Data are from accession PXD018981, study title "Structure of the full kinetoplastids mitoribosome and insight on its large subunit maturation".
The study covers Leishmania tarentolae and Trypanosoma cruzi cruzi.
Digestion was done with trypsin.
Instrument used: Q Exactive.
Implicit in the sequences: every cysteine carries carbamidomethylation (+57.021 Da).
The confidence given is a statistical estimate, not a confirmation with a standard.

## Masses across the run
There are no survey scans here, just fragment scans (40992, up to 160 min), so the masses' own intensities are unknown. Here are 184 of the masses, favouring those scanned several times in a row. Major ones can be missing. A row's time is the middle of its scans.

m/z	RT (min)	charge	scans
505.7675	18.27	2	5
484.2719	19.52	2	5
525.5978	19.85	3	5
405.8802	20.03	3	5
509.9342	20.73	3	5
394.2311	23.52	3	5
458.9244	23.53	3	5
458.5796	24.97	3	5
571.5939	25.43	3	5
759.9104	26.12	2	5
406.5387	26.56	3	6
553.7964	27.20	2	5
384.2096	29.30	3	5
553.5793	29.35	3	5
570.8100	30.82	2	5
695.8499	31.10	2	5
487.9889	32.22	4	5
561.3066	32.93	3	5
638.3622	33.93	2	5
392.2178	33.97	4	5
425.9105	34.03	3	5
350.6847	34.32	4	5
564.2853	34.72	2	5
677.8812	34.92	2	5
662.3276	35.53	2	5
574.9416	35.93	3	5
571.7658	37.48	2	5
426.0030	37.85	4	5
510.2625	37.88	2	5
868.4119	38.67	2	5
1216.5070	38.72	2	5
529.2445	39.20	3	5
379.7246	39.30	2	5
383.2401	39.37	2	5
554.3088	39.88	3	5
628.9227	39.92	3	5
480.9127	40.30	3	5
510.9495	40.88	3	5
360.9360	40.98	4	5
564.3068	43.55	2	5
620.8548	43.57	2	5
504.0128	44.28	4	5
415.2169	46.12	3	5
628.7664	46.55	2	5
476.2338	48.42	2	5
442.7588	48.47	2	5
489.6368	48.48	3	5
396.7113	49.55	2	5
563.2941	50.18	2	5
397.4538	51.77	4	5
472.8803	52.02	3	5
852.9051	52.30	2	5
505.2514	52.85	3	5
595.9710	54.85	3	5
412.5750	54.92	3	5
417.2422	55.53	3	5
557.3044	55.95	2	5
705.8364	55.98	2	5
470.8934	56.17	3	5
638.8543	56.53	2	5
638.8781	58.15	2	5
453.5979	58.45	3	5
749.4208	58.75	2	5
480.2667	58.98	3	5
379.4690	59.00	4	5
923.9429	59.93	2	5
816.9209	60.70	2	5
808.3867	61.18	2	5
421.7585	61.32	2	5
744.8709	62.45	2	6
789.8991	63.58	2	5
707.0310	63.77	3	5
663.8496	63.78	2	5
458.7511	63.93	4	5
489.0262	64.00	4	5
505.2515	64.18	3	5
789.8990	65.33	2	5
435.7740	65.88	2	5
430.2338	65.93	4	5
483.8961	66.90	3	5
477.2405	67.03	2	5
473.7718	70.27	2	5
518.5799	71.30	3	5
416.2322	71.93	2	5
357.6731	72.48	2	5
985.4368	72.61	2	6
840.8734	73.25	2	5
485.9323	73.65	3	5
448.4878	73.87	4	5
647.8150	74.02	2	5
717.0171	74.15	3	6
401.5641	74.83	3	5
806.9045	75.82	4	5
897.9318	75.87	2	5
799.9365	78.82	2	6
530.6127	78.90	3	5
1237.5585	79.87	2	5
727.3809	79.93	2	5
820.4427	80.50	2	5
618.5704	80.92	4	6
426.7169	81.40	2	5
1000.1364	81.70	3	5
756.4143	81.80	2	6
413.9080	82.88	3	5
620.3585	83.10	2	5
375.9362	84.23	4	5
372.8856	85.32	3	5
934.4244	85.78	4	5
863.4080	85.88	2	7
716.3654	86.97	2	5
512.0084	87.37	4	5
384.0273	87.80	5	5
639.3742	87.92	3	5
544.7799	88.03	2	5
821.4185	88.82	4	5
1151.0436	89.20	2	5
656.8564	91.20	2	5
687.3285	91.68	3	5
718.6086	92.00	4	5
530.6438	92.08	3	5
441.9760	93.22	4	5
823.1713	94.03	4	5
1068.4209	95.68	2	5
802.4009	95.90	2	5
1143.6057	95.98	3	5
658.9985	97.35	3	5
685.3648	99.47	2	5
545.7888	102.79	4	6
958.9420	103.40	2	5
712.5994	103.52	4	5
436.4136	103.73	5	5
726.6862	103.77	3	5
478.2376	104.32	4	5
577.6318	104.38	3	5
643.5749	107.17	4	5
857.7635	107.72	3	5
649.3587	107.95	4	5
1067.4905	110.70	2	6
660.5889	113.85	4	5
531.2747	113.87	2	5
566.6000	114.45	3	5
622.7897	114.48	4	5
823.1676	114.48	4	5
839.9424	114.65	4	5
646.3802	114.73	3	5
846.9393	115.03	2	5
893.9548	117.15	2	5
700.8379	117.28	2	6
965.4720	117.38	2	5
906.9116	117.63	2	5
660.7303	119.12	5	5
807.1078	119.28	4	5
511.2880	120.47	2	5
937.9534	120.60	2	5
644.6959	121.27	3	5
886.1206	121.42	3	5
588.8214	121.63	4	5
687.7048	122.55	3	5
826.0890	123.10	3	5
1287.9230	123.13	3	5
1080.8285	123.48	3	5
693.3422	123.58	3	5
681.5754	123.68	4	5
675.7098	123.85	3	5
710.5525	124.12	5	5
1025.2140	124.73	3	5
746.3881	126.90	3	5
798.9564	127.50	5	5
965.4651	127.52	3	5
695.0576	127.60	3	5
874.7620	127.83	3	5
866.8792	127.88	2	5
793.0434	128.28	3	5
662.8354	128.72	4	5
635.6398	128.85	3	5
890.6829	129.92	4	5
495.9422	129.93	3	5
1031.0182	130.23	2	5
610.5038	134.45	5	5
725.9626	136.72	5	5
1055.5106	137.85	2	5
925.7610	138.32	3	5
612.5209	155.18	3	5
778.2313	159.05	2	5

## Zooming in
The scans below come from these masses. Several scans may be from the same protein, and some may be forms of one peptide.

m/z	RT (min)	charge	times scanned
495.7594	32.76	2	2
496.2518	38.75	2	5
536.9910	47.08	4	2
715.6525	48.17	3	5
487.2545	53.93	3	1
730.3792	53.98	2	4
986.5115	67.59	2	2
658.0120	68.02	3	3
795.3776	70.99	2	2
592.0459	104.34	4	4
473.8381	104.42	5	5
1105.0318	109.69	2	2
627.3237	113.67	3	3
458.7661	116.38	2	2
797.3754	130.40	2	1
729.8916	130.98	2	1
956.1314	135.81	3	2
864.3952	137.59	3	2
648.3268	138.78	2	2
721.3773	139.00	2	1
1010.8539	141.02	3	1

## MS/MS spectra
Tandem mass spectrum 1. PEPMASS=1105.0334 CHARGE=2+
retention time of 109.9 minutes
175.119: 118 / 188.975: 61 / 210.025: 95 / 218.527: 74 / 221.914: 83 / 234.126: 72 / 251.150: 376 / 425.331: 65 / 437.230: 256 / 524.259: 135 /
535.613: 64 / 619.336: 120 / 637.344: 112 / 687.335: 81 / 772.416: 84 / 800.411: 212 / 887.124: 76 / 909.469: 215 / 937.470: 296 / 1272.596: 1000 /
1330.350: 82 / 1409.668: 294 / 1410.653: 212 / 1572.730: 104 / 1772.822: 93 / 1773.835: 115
What each peak is:
1272.60 y12
251.15 b2
937.47 b7
1409.67 y13
437.23 b3
909.47 a7
800.41 b6
524.26 b4
619.34 b5-H2O
175.12 y1
1773.84 y16 isotope
637.34 b5
1572.73 y14
1772.82 y16
772.42 a6
Proposed sequence: LHWSLYHPGASEQEWAAAR
Confidence: probable
Source protein: Uncharacterized protein (LtaPh_2209500, A0A640KGX4)

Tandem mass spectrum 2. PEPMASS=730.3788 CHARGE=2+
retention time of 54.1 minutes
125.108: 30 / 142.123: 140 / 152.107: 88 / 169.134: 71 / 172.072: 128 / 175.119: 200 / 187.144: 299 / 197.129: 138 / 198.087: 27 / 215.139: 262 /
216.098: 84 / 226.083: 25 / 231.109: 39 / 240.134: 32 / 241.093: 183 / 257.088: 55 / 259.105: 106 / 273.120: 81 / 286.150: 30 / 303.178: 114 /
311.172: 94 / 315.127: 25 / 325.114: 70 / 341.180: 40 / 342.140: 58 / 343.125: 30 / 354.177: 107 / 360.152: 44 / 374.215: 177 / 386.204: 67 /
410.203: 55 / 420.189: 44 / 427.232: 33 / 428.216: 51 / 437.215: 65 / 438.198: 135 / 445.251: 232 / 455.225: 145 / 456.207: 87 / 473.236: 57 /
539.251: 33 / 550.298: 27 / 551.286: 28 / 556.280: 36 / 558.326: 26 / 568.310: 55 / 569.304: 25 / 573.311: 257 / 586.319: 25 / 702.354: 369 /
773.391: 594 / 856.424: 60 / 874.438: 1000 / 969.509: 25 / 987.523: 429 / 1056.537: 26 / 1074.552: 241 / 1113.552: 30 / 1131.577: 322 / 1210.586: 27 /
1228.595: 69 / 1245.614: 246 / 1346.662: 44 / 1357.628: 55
What each peak is:
874.44 y8
773.39 y7
987.52 y9
702.35 y6
1131.58 y11
187.14 a2
215.14 b2
573.31 y5
1245.61 y12
1074.55 y10
445.25 y4
175.12 y1
241.09 NGS-H2O internal
374.22 y3
455.23 b5-H2O
197.13 b2-H2O
172.07 NG internal
303.18 y2
259.11 NGS internal
311.17 b3-H2O
456.21 b5-NH3
216.10 TN internal
273.12 TNG internal
1228.60 y12-NH3
386.20 b4
856.42 y8-H2O
473.24 b5
568.31 b6-H2O
1346.66 y13
360.15 TNGS internal
556.28 y5-NH3
286.15 y2-NH3
198.09 TN-H2O internal
1056.54 y10-H2O
558.33 a6
969.51 y9-H2O
586.32 b6
Proposed sequence: LTNGSLTAEQAAQR
Confidence: secure
Source protein: Uncharacterized protein (LtaPh_2209500, A0A640KGX4)

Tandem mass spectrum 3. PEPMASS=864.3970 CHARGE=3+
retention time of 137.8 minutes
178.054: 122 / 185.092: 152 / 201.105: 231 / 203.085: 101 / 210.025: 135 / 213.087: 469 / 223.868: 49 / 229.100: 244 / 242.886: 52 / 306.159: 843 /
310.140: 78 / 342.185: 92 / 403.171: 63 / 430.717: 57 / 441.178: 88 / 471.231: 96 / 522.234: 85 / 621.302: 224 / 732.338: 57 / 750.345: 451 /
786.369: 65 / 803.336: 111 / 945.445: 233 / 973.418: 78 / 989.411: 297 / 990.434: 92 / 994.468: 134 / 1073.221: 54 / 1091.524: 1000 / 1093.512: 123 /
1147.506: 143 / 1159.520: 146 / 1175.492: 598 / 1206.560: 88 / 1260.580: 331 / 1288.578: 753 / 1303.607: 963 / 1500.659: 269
What each peak is:
1091.52 y9
1303.61 y11
306.16 y2
1288.58 b10
1175.49 b9
213.09 PD internal
750.35 y6
1260.58 y20++
989.41 b8
1500.66 b12
229.10 PM internal
201.11 PM-CO internal
621.30 y5
185.09 PD-CO internal
1147.51 a9
994.47 y8
803.34 b7
203.09 b2
342.19 PML internal
441.18 PDPM internal
1206.56 y10
522.23 y4
310.14 PDP internal
732.34 y6-H2O
Proposed sequence: AMAEERDWWLPDPMLEVTDMR
Confidence: secure
Source protein: Uncharacterized protein (LtaPh_2209500, A0A640KGX4)

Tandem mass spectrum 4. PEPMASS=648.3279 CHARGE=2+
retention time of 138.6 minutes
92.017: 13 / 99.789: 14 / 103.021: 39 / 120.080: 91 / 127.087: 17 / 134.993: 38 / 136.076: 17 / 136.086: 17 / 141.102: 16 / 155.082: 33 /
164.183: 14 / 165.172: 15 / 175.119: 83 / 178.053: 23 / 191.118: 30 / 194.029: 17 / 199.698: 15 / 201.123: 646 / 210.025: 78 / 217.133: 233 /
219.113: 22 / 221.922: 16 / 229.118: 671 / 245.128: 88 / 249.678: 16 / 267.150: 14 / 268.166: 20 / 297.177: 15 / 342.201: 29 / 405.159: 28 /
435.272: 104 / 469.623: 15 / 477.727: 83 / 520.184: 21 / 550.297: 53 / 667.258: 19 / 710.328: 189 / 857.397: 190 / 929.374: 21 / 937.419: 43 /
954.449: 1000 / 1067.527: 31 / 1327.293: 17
What each peak is:
954.45 y7
229.12 b2
201.12 a2
217.13 PF-CO internal
857.40 y6
710.33 y5
435.27 y3
120.08 imm. F
245.13 PF internal
477.73 y7++
175.12 y1
550.30 y4
937.42 y7-NH3
1067.53 y8
342.20 b3
405.16 PFC internal
520.18 PFCD internal
667.26 PFCDF internal
Proposed sequence: DLIPFCDFLR
Confidence: secure
Source protein: Uncharacterized protein (LtaPh_2209500, A0A640KGX4)

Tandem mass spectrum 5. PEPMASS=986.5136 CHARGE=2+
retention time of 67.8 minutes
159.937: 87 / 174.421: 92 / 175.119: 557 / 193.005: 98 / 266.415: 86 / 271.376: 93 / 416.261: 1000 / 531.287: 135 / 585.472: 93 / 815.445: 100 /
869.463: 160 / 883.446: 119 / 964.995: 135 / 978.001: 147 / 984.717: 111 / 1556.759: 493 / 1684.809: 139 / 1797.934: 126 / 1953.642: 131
What each peak is:
416.26 y3
175.12 y1
1556.76 b15
869.46 y7-NH3
978.00 prec-NH3++
1684.81 b16
531.29 y4
1797.93 b17
815.45 y6
Proposed sequence: LTNGSLTAEQAAQRDQLR
Confidence: probable
Source protein: Uncharacterized protein (LtaPh_2209500, A0A640KGX4)

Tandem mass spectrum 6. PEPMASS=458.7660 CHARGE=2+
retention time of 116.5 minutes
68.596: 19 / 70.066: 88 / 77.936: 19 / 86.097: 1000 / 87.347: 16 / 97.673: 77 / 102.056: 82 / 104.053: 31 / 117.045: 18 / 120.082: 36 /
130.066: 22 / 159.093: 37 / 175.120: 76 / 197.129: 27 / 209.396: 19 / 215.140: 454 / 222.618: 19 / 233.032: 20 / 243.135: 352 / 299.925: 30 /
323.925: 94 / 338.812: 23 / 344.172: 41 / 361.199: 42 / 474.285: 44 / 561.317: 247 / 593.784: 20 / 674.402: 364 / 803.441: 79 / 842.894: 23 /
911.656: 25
What each peak is:
86.10 imm. L/I
215.14 a2
674.40 y5
243.14 b2
561.32 y4
102.06 imm. E
803.44 y6
175.12 y1
474.29 y3
361.20 y2
344.17 y2-NH3
159.09 imm. W
Proposed sequence: LEISLWR
Confidence: secure
Source protein: Uncharacterized protein (LtaPh_2209500, A0A640KGX4)

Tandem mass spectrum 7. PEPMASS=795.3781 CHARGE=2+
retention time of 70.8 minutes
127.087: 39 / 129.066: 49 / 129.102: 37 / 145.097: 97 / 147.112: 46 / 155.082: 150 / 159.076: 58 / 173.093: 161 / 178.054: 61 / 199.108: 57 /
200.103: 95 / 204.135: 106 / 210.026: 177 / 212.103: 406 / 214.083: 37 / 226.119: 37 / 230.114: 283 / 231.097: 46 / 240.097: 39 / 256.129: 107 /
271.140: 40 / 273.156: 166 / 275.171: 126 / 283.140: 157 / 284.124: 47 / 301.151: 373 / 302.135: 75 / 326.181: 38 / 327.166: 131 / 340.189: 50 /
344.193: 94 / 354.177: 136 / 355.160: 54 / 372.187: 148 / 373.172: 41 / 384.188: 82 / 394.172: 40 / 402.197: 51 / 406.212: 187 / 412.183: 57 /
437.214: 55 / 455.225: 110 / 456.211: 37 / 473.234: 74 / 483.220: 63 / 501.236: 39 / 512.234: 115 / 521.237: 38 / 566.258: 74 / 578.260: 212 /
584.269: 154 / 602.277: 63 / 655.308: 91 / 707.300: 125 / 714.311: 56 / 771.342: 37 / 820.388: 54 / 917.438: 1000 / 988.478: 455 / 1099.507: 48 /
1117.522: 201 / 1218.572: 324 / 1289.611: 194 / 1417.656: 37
What each peak is:
917.44 y9
988.48 y10
212.10 b3-H2O
301.15 b4
1218.57 y12
230.11 b3
578.26 y6
1117.52 y11
1289.61 y13
406.21 y4
273.16 a4
173.09 b2
283.14 b4-H2O
584.27 b7-H2O
155.08 b2-H2O
372.19 b5
354.18 b5-H2O
275.17 y3
707.30 y7
512.23 PLEGD internal
455.23 b6-H2O
204.14 y2
145.10 a2
200.10 GAA internal
344.19 a5
655.31 b8-H2O
302.14 ATE internal
473.23 b6
602.28 b7
159.08 TG internal
820.39 y8
340.19 PLE internal
129.07 GA internal
1099.51 y11-H2O
284.12 ATE-H2O internal
147.11 y1
231.10 TE internal
373.17 AATE internal
521.24 y5
129.10 y1-H2O
1417.66 y15
Proposed sequence: ATGAATEAPLEGDMAGK
Confidence: secure
Source protein: Uncharacterized protein (LtaPh_2209500, A0A640KGX4)

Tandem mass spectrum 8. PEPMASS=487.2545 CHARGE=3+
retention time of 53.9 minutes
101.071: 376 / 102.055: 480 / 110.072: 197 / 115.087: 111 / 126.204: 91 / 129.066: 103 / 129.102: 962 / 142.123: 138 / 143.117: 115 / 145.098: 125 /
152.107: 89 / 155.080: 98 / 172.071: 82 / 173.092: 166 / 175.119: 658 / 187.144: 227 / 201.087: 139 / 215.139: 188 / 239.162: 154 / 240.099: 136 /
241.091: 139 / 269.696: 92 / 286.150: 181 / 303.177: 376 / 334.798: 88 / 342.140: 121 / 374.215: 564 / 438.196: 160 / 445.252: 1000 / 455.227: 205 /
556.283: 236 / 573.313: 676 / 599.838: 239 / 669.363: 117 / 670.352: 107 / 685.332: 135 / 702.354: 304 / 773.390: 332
The same neutral mass as scan 2, in a different charge state and at about the same time. Shared peaks include that scan's b2, y1, y2, y3, y4, y5, y6 and y7.
What each peak is:
445.25 y4
573.31 y5
175.12 y1
374.22 y3
102.06 imm. E
303.18 y2
101.07 imm. Q
773.39 y7
702.35 y6
556.28 y5-NH3
187.14 a2
455.23 b5-H2O
215.14 b2
286.15 y2-NH3
173.09 TA internal
201.09 AE internal
685.33 y6-NH3
145.10 TA-CO internal
669.36 b7-H2O
155.08 TA-H2O internal
172.07 NG internal
Proposed sequence: LTNGSLTAEQAAQR
Confidence: secure
Source protein: Uncharacterized protein (LtaPh_2209500, A0A640KGX4)

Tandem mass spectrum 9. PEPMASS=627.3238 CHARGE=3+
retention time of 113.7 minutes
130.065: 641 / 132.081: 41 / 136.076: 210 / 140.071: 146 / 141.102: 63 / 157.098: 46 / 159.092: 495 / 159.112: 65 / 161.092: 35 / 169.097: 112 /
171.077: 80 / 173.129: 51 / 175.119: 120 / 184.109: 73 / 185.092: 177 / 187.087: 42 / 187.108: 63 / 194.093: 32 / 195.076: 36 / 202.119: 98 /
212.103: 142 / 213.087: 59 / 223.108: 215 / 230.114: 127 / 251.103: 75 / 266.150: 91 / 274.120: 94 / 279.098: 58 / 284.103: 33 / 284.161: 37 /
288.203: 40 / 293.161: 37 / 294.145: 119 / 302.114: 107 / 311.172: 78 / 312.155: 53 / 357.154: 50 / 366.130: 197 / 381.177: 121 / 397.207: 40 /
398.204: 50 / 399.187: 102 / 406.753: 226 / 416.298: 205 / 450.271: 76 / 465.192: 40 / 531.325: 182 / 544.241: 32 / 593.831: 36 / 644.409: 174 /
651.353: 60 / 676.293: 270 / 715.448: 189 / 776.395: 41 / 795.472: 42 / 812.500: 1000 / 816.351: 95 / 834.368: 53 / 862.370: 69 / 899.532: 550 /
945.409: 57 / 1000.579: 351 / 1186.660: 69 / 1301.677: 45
What each peak is:
812.50 y7
899.53 y8
159.09 imm. W
1000.58 y9
676.29 b6-H2O
406.75 y7++
223.11 SY-CO internal
136.08 imm. Y
416.30 y3
366.13 SYD internal
715.45 y6
531.33 y4
185.09 SP internal
644.41 y5
212.10 b2-H2O
230.11 b2
175.12 y1
169.10 PA internal
302.11 DW internal
399.19 b4-NH3
202.12 a2
274.12 DW-CO internal
311.17 b3-H2O
450.27 y8++
251.10 SY internal
1186.66 y10
862.37 b7-H2O
159.11 VS-CO internal
187.11 VS internal
141.10 PA-CO internal
651.35 y11++
213.09 b2-NH3
279.10 YD internal
312.16 b3-NH3
398.20 b4-H2O
157.10 SP-CO internal
1301.68 y11
795.47 y7-NH3
776.40 y13++
397.21 PALD internal
288.20 y2
593.83 y10++
Proposed sequence: QTVSYDWTSPALDKLR
Confidence: secure
Source protein: Uncharacterized protein (LtaPh_2209500, A0A640KGX4)

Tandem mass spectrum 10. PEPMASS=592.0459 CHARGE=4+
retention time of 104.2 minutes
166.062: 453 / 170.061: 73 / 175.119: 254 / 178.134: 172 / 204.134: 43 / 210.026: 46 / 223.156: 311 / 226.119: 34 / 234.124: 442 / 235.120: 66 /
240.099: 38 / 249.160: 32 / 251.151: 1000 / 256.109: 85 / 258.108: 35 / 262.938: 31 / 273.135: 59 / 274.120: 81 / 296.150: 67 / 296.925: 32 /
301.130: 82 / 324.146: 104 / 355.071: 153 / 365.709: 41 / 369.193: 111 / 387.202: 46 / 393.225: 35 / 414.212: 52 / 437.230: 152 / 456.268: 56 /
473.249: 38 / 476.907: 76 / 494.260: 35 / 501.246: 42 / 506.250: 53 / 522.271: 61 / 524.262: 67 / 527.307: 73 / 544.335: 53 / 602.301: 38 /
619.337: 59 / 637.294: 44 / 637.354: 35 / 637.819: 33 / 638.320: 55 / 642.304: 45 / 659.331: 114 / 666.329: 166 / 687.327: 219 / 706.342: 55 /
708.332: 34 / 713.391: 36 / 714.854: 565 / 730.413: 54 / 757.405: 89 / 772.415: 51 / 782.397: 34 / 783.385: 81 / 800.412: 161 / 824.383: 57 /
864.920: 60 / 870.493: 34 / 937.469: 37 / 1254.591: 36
Relative to scan 1, the neutral mass is about 156.10 Da heavier. Recurring here: that scan's b2, b3, b4, b5, b6, b7 and y1.
What each peak is:
251.15 b2
714.85 y13++
223.16 a2
175.12 y1
666.33 y12++
800.41 b6
437.23 b3
369.19 WSL-H2O internal
324.15 HW internal
256.11 WS-H2O internal
301.13 YH internal
274.12 WS internal
783.39 y14++
476.91 y13+++
527.31 y5-NH3
524.26 b4
296.15 HW-CO internal
235.12 HP internal
864.92 y15++
619.34 b5-H2O
273.14 YH-CO internal
456.27 y4-NH3
706.34 y13-NH3++
730.41 y6
506.25 b4-H2O
544.34 y5
414.21 LYH internal
772.42 a6
387.20 WSL internal
501.25 SLYH internal
365.71 y6++
240.10 EQ-H2O internal
602.30 y10++
937.47 b7
713.39 y6-NH3
258.11 EQ internal
637.35 b5
494.26 y8++
226.12 PGA internal
782.40 b6-H2O
637.82 y11++
Proposed sequence: LHWSLYHPGASEQEWAAARR
Confidence: secure
Source protein: Uncharacterized protein (LtaPh_2209500, A0A640KGX4)

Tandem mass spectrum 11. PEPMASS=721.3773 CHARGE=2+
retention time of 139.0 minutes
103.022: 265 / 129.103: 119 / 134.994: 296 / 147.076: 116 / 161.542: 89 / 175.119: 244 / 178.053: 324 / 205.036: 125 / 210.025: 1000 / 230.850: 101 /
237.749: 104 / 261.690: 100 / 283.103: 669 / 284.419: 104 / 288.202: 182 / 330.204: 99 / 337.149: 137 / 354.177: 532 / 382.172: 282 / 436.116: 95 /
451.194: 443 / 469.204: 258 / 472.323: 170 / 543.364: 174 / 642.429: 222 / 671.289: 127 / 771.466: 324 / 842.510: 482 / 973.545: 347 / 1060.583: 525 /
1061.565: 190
What each peak is:
283.10 b3
354.18 a4
1060.58 y10
842.51 y8
451.19 b5-H2O
973.55 y9
771.47 y7
382.17 b4
469.20 b5
175.12 y1
642.43 y6
288.20 y2
543.36 y5
472.32 y4
671.29 b7
Proposed sequence: (pyro)-QGNVSMAEVAAILR
Confidence: secure
Source protein: Uncharacterized protein (LtaPh_2209500, A0A640KGX4)

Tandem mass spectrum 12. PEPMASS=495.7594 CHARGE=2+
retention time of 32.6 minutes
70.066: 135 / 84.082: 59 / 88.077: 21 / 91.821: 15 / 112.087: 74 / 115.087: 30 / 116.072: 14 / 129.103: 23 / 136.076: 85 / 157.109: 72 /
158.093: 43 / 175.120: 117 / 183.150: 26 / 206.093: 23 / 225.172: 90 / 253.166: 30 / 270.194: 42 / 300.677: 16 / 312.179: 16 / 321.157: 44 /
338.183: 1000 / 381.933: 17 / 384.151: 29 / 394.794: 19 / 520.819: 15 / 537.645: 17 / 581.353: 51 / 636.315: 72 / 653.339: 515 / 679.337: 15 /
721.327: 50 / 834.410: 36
What each peak is:
338.18 y2
653.34 b6
70.07 imm. P
175.12 y1
136.08 imm. Y
112.09 imm. R-NH3
636.32 b6-NH3
157.11 y1-H2O
721.33 y6
321.16 y2-NH3
158.09 y1-NH3
270.19 b2
834.41 y7
253.17 b2-NH3
384.15 PNGD internal
Proposed sequence: RLPNGDYR
Confidence: secure
Source protein: Uncharacterized protein (LtaPh_2209500, A0A640KGX4)

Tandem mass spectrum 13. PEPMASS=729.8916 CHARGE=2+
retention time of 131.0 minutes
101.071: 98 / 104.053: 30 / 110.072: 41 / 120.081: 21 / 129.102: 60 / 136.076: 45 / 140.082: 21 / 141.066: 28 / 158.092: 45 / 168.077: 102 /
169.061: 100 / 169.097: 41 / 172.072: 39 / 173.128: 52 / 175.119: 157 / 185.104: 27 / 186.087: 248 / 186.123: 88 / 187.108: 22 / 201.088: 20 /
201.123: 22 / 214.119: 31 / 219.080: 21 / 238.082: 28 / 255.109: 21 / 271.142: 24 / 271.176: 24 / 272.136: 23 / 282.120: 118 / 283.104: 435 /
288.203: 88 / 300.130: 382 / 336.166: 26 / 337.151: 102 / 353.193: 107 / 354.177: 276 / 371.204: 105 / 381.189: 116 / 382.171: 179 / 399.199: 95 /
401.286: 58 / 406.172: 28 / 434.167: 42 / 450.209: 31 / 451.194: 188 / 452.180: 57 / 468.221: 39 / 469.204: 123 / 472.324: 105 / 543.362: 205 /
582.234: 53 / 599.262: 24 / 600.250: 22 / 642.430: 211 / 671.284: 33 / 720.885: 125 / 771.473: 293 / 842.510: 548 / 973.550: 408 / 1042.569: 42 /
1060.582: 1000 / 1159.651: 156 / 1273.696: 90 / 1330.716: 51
Compared with scan 11, this peptide measures about 17.03 Da heavier. The peaks in common include scan 11's y2, y4, y5, y6, y7, y8, y9 and y10. Moved by the same mass: scan 11's b3 to 300.13, b4 to 399.20.
What each peak is:
1060.58 y10
842.51 y8
283.10 b3-NH3
973.55 y9
300.13 b3
771.47 y7
186.09 b2
642.43 y6
543.36 y5
382.17 b4-NH3
175.12 y1
1159.65 y11
720.89 prec-H2O++
469.20 b5-NH3
282.12 b3-H2O
381.19 b4-H2O
371.20 a4
472.32 y4
168.08 b2-H2O
169.06 b2-NH3
101.07 a1
399.20 b4
1273.70 y12
288.20 y2
186.12 NV-CO internal
401.29 y3
1330.72 y13
158.09 a2
1042.57 y10-H2O
169.10 VS-H2O internal
468.22 b5-H2O
172.07 GN internal
671.28 b7-NH3
214.12 NV internal
104.05 imm. M
271.14 GNV internal
599.26 b6-H2O
271.18 y2-NH3
272.14 a3
600.25 b6-NH3
187.11 VS internal
219.08 SM internal
201.09 AE internal
Proposed sequence: QGNVSMAEVAAILR
Confidence: secure
Source protein: Uncharacterized protein (LtaPh_2209500, A0A640KGX4)

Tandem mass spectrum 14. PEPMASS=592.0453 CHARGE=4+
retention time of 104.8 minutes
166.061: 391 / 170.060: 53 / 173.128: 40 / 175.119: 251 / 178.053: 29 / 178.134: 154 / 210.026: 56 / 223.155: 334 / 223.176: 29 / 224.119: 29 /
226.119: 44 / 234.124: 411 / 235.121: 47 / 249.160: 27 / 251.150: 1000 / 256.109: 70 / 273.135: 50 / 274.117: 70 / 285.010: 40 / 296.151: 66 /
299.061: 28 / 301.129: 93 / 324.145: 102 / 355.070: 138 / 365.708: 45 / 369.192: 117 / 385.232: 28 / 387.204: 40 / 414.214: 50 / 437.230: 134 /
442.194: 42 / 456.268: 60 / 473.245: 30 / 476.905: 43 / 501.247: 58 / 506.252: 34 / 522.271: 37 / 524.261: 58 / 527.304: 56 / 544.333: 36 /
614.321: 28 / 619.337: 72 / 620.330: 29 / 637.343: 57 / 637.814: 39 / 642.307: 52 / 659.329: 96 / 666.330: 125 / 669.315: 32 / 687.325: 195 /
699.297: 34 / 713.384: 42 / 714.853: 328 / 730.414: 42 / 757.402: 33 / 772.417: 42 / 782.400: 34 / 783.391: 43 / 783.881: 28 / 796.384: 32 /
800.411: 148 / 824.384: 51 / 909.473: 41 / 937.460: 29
Same precursor as scan 10. Recurring here: that scan's y5, y6, y6++, y11++, y12++, y13++, y13+++ and y14++.
What each peak is:
251.15 b2
223.16 a2
714.85 y13++
175.12 y1
800.41 b6
437.23 b3
666.33 y12++
369.19 WSL-H2O internal
324.15 HW internal
301.13 YH internal
619.34 b5-H2O
274.12 WS internal
256.11 WS-H2O internal
296.15 HW-CO internal
456.27 y4-NH3
501.25 SLYH internal
524.26 b4
637.34 b5
527.30 y5-NH3
414.21 LYH internal
273.14 YH-CO internal
235.12 HP internal
365.71 y6++
226.12 PGA internal
783.39 y14++
476.91 y13+++
713.38 y6-NH3
442.19 PGASE internal
730.41 y6
772.42 a6
909.47 a7
387.20 WSL internal
637.81 y11++
544.33 y5
782.40 b6-H2O
506.25 b4-H2O
937.46 b7
385.23 y3-NH3
Proposed sequence: LHWSLYHPGASEQEWAAARR
Confidence: secure
Source protein: Uncharacterized protein (LtaPh_2209500, A0A640KGX4)

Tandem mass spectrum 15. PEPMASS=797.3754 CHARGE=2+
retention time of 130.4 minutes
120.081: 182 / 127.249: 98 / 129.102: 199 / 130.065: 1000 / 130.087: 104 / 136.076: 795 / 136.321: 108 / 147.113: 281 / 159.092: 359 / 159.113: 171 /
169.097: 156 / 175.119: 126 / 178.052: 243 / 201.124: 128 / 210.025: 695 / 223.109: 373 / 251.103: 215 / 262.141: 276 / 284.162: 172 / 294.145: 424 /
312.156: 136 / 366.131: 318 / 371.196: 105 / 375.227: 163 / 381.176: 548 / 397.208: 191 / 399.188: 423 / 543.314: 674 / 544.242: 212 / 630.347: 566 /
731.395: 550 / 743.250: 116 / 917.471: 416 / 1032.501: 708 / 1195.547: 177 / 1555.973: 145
What each peak is:
136.08 imm. Y
1032.50 y9
543.31 y5
630.35 y6
731.40 y7
381.18 b4-H2O
294.15 b3-H2O
399.19 b4
917.47 y8
223.11 SY-CO internal
159.09 imm. W
366.13 SYD internal
147.11 y1
262.14 y2
251.10 SY internal
544.24 b5-H2O
129.10 y1-H2O
397.21 PALD internal
284.16 a3
375.23 y3
169.10 PA internal
312.16 b3
201.12 TV internal
371.20 a4
130.09 y1-NH3
Proposed sequence: (pyro)-QTVSYDWTSPALDK
Confidence: secure
Source protein: Uncharacterized protein (LtaPh_2209500, A0A640KGX4)

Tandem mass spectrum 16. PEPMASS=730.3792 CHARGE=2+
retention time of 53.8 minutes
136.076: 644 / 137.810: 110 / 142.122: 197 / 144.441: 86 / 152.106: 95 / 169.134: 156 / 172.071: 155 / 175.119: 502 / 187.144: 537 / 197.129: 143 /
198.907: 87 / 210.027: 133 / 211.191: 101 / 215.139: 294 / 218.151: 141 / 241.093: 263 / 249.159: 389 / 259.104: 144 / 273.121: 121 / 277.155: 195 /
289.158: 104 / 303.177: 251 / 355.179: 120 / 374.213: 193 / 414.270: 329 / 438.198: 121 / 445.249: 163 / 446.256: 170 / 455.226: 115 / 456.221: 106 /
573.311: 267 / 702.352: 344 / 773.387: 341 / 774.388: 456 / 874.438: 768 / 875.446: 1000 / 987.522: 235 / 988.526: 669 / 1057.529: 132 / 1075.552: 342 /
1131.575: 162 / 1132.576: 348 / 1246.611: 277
The same precursor as scan 2 and at about the same time. Shared peaks include that scan's y3, y4, y5, y6, y7, y8, y9 and y11.
What each peak is:
874.44 y8
187.14 a2
175.12 y1
702.35 y6
773.39 y7
215.14 b2
573.31 y5
241.09 NGS-H2O internal
303.18 y2
987.52 y9
374.21 y3
445.25 y4
1131.58 y11
259.10 NGS internal
197.13 b2-H2O
1057.53 y10-NH3
273.12 TNG internal
455.23 b5-H2O
Proposed sequence: LTNGSLTAEQAAQR
Confidence: secure
Source protein: Uncharacterized protein (LtaPh_2209500, A0A640KGX4)

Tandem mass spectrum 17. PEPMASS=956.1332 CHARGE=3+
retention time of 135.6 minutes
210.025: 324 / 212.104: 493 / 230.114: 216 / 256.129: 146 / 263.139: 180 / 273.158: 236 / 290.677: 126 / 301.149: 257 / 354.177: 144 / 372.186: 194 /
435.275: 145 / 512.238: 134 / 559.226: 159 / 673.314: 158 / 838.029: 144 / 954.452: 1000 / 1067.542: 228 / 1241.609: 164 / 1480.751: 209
Against scan 7, the neutral mass is about 1276.64 Da heavier. Recurring here: that scan's b3, b4 and b5. Shifted by that mass: that scan's y2 to 1480.75 (y12 here).
What each peak is:
954.45 y7
212.10 b3-H2O
301.15 b4
273.16 a4
1067.54 y8
230.11 b3
1480.75 y12
372.19 b5
673.31 b8
435.28 y3
354.18 b5-H2O
512.24 PLEGD internal
Proposed sequence: ATGAATEAPLEGDMAGKDLIPFCDFLR
Confidence: probable
Source protein: Uncharacterized protein (LtaPh_2209500, A0A640KGX4)

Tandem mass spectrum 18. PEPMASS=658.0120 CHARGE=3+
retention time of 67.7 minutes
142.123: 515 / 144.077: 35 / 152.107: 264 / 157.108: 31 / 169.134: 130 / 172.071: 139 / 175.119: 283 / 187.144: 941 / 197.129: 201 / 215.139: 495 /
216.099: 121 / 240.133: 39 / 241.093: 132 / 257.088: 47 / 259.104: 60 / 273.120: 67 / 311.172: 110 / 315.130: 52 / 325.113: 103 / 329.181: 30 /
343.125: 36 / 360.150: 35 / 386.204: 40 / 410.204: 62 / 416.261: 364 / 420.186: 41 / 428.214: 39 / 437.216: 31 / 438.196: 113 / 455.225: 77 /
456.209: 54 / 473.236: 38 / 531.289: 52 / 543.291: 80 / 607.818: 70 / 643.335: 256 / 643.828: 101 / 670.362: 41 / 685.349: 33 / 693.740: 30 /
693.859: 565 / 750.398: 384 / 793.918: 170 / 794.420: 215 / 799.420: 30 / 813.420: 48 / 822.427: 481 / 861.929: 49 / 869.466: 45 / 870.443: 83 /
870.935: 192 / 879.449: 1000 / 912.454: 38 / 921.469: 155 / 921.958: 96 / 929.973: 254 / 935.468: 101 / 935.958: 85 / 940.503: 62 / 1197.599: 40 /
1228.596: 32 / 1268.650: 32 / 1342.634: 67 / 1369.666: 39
Same neutral mass as scan 5, at another charge and at about the same time. Shared peaks include that scan's y1, y3 and y4.
What each peak is:
879.45 y16++
187.14 a2
693.86 y12++
215.14 b2
822.43 y15++
750.40 y13++
416.26 y3
175.12 y1
643.34 y11++
929.97 y17++
794.42 y14++ isotope
197.13 b2-H2O
870.94 y16-NH3++
793.92 y14++
172.07 NG internal
241.09 NGS-H2O internal
216.10 TN internal
311.17 b3-H2O
870.44 y16-H2O++
543.29 y9++
455.23 b5-H2O
607.82 y10++
273.12 TNG internal
940.50 y8-NH3
259.10 NGS internal
456.21 b5-NH3
531.29 y4
813.42 y15-H2O++
869.47 y7-NH3
670.36 y5-NH3
386.20 b4
1197.60 y10-NH3
473.24 b5
360.15 TNGS internal
144.08 NG-CO internal
685.35 y12-NH3++
157.11 y1-H2O
329.18 b3
Proposed sequence: LTNGSLTAEQAAQRDQLR
Confidence: secure
Source protein: Uncharacterized protein (LtaPh_2209500, A0A640KGX4)

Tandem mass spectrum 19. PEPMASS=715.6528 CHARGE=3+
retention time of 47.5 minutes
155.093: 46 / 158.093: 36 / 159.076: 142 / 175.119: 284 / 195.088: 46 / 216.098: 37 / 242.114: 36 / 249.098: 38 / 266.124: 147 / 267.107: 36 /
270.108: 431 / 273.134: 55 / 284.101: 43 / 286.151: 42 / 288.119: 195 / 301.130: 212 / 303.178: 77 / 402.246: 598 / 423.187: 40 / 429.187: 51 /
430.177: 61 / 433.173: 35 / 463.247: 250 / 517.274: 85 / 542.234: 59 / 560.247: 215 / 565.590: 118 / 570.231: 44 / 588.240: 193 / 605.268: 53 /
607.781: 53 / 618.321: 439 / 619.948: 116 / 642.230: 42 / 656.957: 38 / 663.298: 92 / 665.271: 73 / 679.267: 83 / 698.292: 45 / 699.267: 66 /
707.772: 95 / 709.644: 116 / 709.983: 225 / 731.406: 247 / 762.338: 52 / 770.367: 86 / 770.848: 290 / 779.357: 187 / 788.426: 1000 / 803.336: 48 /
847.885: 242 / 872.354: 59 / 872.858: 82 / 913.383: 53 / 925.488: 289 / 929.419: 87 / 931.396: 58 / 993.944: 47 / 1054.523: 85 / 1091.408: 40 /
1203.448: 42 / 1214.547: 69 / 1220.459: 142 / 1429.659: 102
What each peak is:
788.43 y7
402.25 y3
618.32 y5
270.11 b3-H2O
770.85 y13-NH3++
925.49 y8
175.12 y1
463.25 y8++
731.41 y6
847.89 y14++
709.98 prec-NH3+++
560.25 a5
301.13 YH internal
288.12 b3
588.24 b5
779.36 y13++
266.12 HQ internal
1220.46 b10
159.08 b2
709.64 prec-H2O+++
619.95 y15+++
1429.66 y12
707.77 b12++
663.30 y11-NH3++
929.42 y15++
517.27 y4
1054.52 y9
679.27 b11++
872.86 b15++ isotope
303.18 y2
1214.55 y10
699.27 b6-NH3
872.35 b15++
931.40 b8
273.13 YH-CO internal
607.78 y10++
913.38 b8-H2O
429.19 YHQ internal
803.34 b7
993.94 y16++
195.09 HG internal
698.29 b6-H2O
570.23 b5-H2O
286.15 y2-NH3
1203.45 b10-NH3
1091.41 b9
249.10 EH-H2O internal
216.10 QS internal
158.09 y1-NH3
267.11 EH internal
433.17 b4-H2O
Proposed sequence: GTEYHQSQCEHGITDVQR
Confidence: secure
Source protein: Uncharacterized protein (LtaPh_2209500, A0A640KGX4)

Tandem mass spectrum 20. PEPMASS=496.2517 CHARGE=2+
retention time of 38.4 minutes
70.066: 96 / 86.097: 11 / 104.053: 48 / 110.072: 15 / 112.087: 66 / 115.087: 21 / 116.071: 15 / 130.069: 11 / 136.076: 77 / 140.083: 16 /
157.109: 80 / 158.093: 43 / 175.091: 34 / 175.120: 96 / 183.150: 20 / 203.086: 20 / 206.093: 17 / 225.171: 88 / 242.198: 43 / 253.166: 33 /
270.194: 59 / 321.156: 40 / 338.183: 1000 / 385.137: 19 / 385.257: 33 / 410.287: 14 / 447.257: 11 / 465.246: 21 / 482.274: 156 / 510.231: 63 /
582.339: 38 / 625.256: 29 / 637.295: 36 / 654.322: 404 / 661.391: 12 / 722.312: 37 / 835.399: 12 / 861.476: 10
Relative to scan 12, this peptide measures about 0.98 Da heavier. Shared peaks include that scan's b2, y1 and y2. Moved by the same mass: scan 12's b6 to 654.32, y6 to 722.31, y7 to 835.40.
What each peak is:
338.18 y2
654.32 b6
482.27 b4
70.07 imm. P
175.12 y1
157.11 y1-H2O
136.08 imm. Y
112.09 imm. R-NH3
510.23 y4
270.19 b2
242.20 a2
158.09 y1-NH3
321.16 y2-NH3
722.31 y6
637.30 b6-NH3
253.17 b2-NH3
625.26 y5
465.25 b4-NH3
385.14 PN(deam)GD internal
835.40 y7
86.10 imm. L/I
Proposed sequence: RLPN(deam)GDYR
Confidence: secure
Source protein: Uncharacterized protein (LtaPh_2209500, A0A640KGX4)

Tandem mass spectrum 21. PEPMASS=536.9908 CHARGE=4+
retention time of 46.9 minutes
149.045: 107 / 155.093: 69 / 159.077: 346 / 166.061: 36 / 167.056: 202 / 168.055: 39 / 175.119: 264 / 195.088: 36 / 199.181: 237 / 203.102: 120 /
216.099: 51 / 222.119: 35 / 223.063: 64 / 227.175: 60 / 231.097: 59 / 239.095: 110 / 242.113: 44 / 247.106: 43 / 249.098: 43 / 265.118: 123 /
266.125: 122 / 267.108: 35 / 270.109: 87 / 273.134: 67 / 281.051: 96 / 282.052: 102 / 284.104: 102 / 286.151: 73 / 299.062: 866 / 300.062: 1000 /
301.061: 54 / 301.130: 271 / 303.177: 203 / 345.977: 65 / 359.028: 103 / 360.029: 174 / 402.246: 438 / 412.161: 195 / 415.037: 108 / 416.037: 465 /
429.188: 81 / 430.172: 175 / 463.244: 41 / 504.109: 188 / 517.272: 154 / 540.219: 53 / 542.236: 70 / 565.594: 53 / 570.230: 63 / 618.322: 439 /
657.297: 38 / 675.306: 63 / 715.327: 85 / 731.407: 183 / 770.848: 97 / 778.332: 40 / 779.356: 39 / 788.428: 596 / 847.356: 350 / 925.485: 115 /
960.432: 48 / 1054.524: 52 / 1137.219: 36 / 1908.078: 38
The same neutral mass as scan 19, in a different charge state. The peaks in common include scan 19's y4, y5, y6, y7, y8, y8++, y9 and y13++.
What each peak is:
788.43 y7
618.32 y5
402.25 y3
159.08 b2
175.12 y1
303.18 y2
412.16 EYH-H2O internal
731.41 y6
430.17 EYH internal
517.27 y4
925.49 y8
770.85 y13-NH3++
270.11 b3-H2O
715.33 y12++
429.19 YHQ internal
286.15 y2-NH3
570.23 b5-H2O
565.59 y14+++
1054.52 y9
463.24 y8++
779.36 y13++
Proposed sequence: GTEYHQSQCEHGITDVQR
Confidence: secure
Source protein: Uncharacterized protein (LtaPh_2209500, A0A640KGX4)

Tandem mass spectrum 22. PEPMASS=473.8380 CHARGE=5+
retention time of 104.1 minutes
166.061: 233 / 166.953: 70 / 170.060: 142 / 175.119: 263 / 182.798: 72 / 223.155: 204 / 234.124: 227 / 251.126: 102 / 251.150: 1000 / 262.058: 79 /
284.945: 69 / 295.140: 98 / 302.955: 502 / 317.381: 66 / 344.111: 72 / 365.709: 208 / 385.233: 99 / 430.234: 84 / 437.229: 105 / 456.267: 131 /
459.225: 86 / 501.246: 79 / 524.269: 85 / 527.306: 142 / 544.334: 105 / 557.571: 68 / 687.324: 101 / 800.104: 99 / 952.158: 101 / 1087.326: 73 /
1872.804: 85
Same neutral mass as scan 10, in a different charge state and at about the same time. The peaks in common include scan 10's b2, b3, y1, y5 and y6++.
What each peak is:
251.15 b2
175.12 y1
365.71 y6++
223.16 a2
527.31 y5-NH3
456.27 y4-NH3
437.23 b3
544.33 y5
385.23 y3-NH3
430.23 y7++
501.25 SLYH internal
Proposed sequence: LHWSLYHPGASEQEWAAARR
Confidence: probable
Source protein: Uncharacterized protein (LtaPh_2209500, A0A640KGX4)

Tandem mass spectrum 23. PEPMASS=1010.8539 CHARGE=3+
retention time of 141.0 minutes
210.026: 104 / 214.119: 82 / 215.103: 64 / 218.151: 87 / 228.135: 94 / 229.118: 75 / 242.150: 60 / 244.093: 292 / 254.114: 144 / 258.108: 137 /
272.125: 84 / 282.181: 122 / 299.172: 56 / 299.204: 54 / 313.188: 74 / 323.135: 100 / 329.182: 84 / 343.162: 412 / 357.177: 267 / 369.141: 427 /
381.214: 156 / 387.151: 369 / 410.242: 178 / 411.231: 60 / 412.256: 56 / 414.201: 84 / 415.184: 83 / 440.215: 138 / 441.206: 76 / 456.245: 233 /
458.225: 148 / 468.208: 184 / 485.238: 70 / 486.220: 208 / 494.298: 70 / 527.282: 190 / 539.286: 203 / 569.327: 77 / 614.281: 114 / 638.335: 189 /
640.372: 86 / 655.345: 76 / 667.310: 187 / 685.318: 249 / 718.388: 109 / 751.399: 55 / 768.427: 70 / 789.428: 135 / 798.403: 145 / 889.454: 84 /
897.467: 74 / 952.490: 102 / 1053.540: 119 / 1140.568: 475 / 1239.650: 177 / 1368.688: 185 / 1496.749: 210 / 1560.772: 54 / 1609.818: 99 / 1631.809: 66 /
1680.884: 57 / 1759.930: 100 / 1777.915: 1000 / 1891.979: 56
What each peak is:
1777.92 y16
1140.57 b11
369.14 b4-H2O
343.16 DVQ internal
387.15 b4
244.09 NE internal
357.18 NEI internal
685.32 b7
456.25 LVNE internal
1496.75 y13
486.22 b5
539.29 PALQE internal
527.28 y9++
667.31 b7-H2O
1368.69 y12
468.21 b5-H2O
410.24 PALQ internal
1239.65 y11
381.21 y3
458.23 a5
798.40 b8
254.11 b3-H2O
258.11 QE internal
789.43 y7
282.18 IPA internal
1053.54 y9
614.28 b6
718.39 y6
952.49 y8
1759.93 y16-H2O
1609.82 y14
228.14 VQ internal
218.15 y2
272.13 b3
889.45 y16++
414.20 ADVQ internal
214.12 VN internal
229.12 EV internal
313.19 QAL internal
897.47 b9
494.30 y4
215.10 DV internal
242.15 LQ internal
1680.88 y15
299.17 VQA internal
412.26 VQAL internal
Proposed sequence: EAADVQALVNEIPALQEVSTYASHLYAK
Confidence: secure
Source protein: Uncharacterized protein (LtaPh_2209500, A0A640KGX4)

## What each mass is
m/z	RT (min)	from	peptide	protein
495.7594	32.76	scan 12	RLPNGDYR	Uncharacterized protein (A0A640KGX4)
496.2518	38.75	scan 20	RLPN(deam)GDYR	Uncharacterized protein (A0A640KGX4)
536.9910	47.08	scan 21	GTEYHQSQCEHGITDVQR	Uncharacterized protein (A0A640KGX4)
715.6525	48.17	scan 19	GTEYHQSQCEHGITDVQR	Uncharacterized protein (A0A640KGX4)
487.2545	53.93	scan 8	LTNGSLTAEQAAQR	Uncharacterized protein (A0A640KGX4)
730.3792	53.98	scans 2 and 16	LTNGSLTAEQAAQR	Uncharacterized protein (A0A640KGX4)
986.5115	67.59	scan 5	LTNGSLTAEQAAQRDQLR	Uncharacterized protein (A0A640KGX4)
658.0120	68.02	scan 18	LTNGSLTAEQAAQRDQLR	Uncharacterized protein (A0A640KGX4)
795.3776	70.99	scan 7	ATGAATEAPLEGDMAGK	Uncharacterized protein (A0A640KGX4)
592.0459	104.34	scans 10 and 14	LHWSLYHPGASEQEWAAARR	Uncharacterized protein (A0A640KGX4)
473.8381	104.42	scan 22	LHWSLYHPGASEQEWAAARR	Uncharacterized protein (A0A640KGX4)
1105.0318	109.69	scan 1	LHWSLYHPGASEQEWAAAR	Uncharacterized protein (A0A640KGX4)
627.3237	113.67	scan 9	QTVSYDWTSPALDKLR	Uncharacterized protein (A0A640KGX4)
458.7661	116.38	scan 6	LEISLWR	Uncharacterized protein (A0A640KGX4)
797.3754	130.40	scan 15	(pyro)-QTVSYDWTSPALDK	Uncharacterized protein (A0A640KGX4)
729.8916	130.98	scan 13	QGNVSMAEVAAILR	Uncharacterized protein (A0A640KGX4)
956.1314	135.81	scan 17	ATGAATEAPLEGDMAGKDLIPFCDFLR	Uncharacterized protein (A0A640KGX4)
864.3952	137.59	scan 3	AMAEERDWWLPDPMLEVTDMR	Uncharacterized protein (A0A640KGX4)
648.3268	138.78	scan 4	DLIPFCDFLR	Uncharacterized protein (A0A640KGX4)
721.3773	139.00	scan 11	(pyro)-QGNVSMAEVAAILR	Uncharacterized protein (A0A640KGX4)
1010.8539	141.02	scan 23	EAADVQALVNEIPALQEVSTYASHLYAK	Uncharacterized protein (A0A640KGX4)

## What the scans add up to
- Scans 1, 2, 3, 4, 5, 6, 7, 8, 9, 10, 11, 12, 13, 14, 15, 16, 17, 18, 19, 20, 21, 22 and 23: 15 peptides of Uncharacterized protein (LtaPh_2209500, A0A640KGX4). These scans cover residues 655-670, 674-691, 696-702, 719-746, 803-810, 860-886, 907-938, 946-965 and 971-991 of its 1214 residues.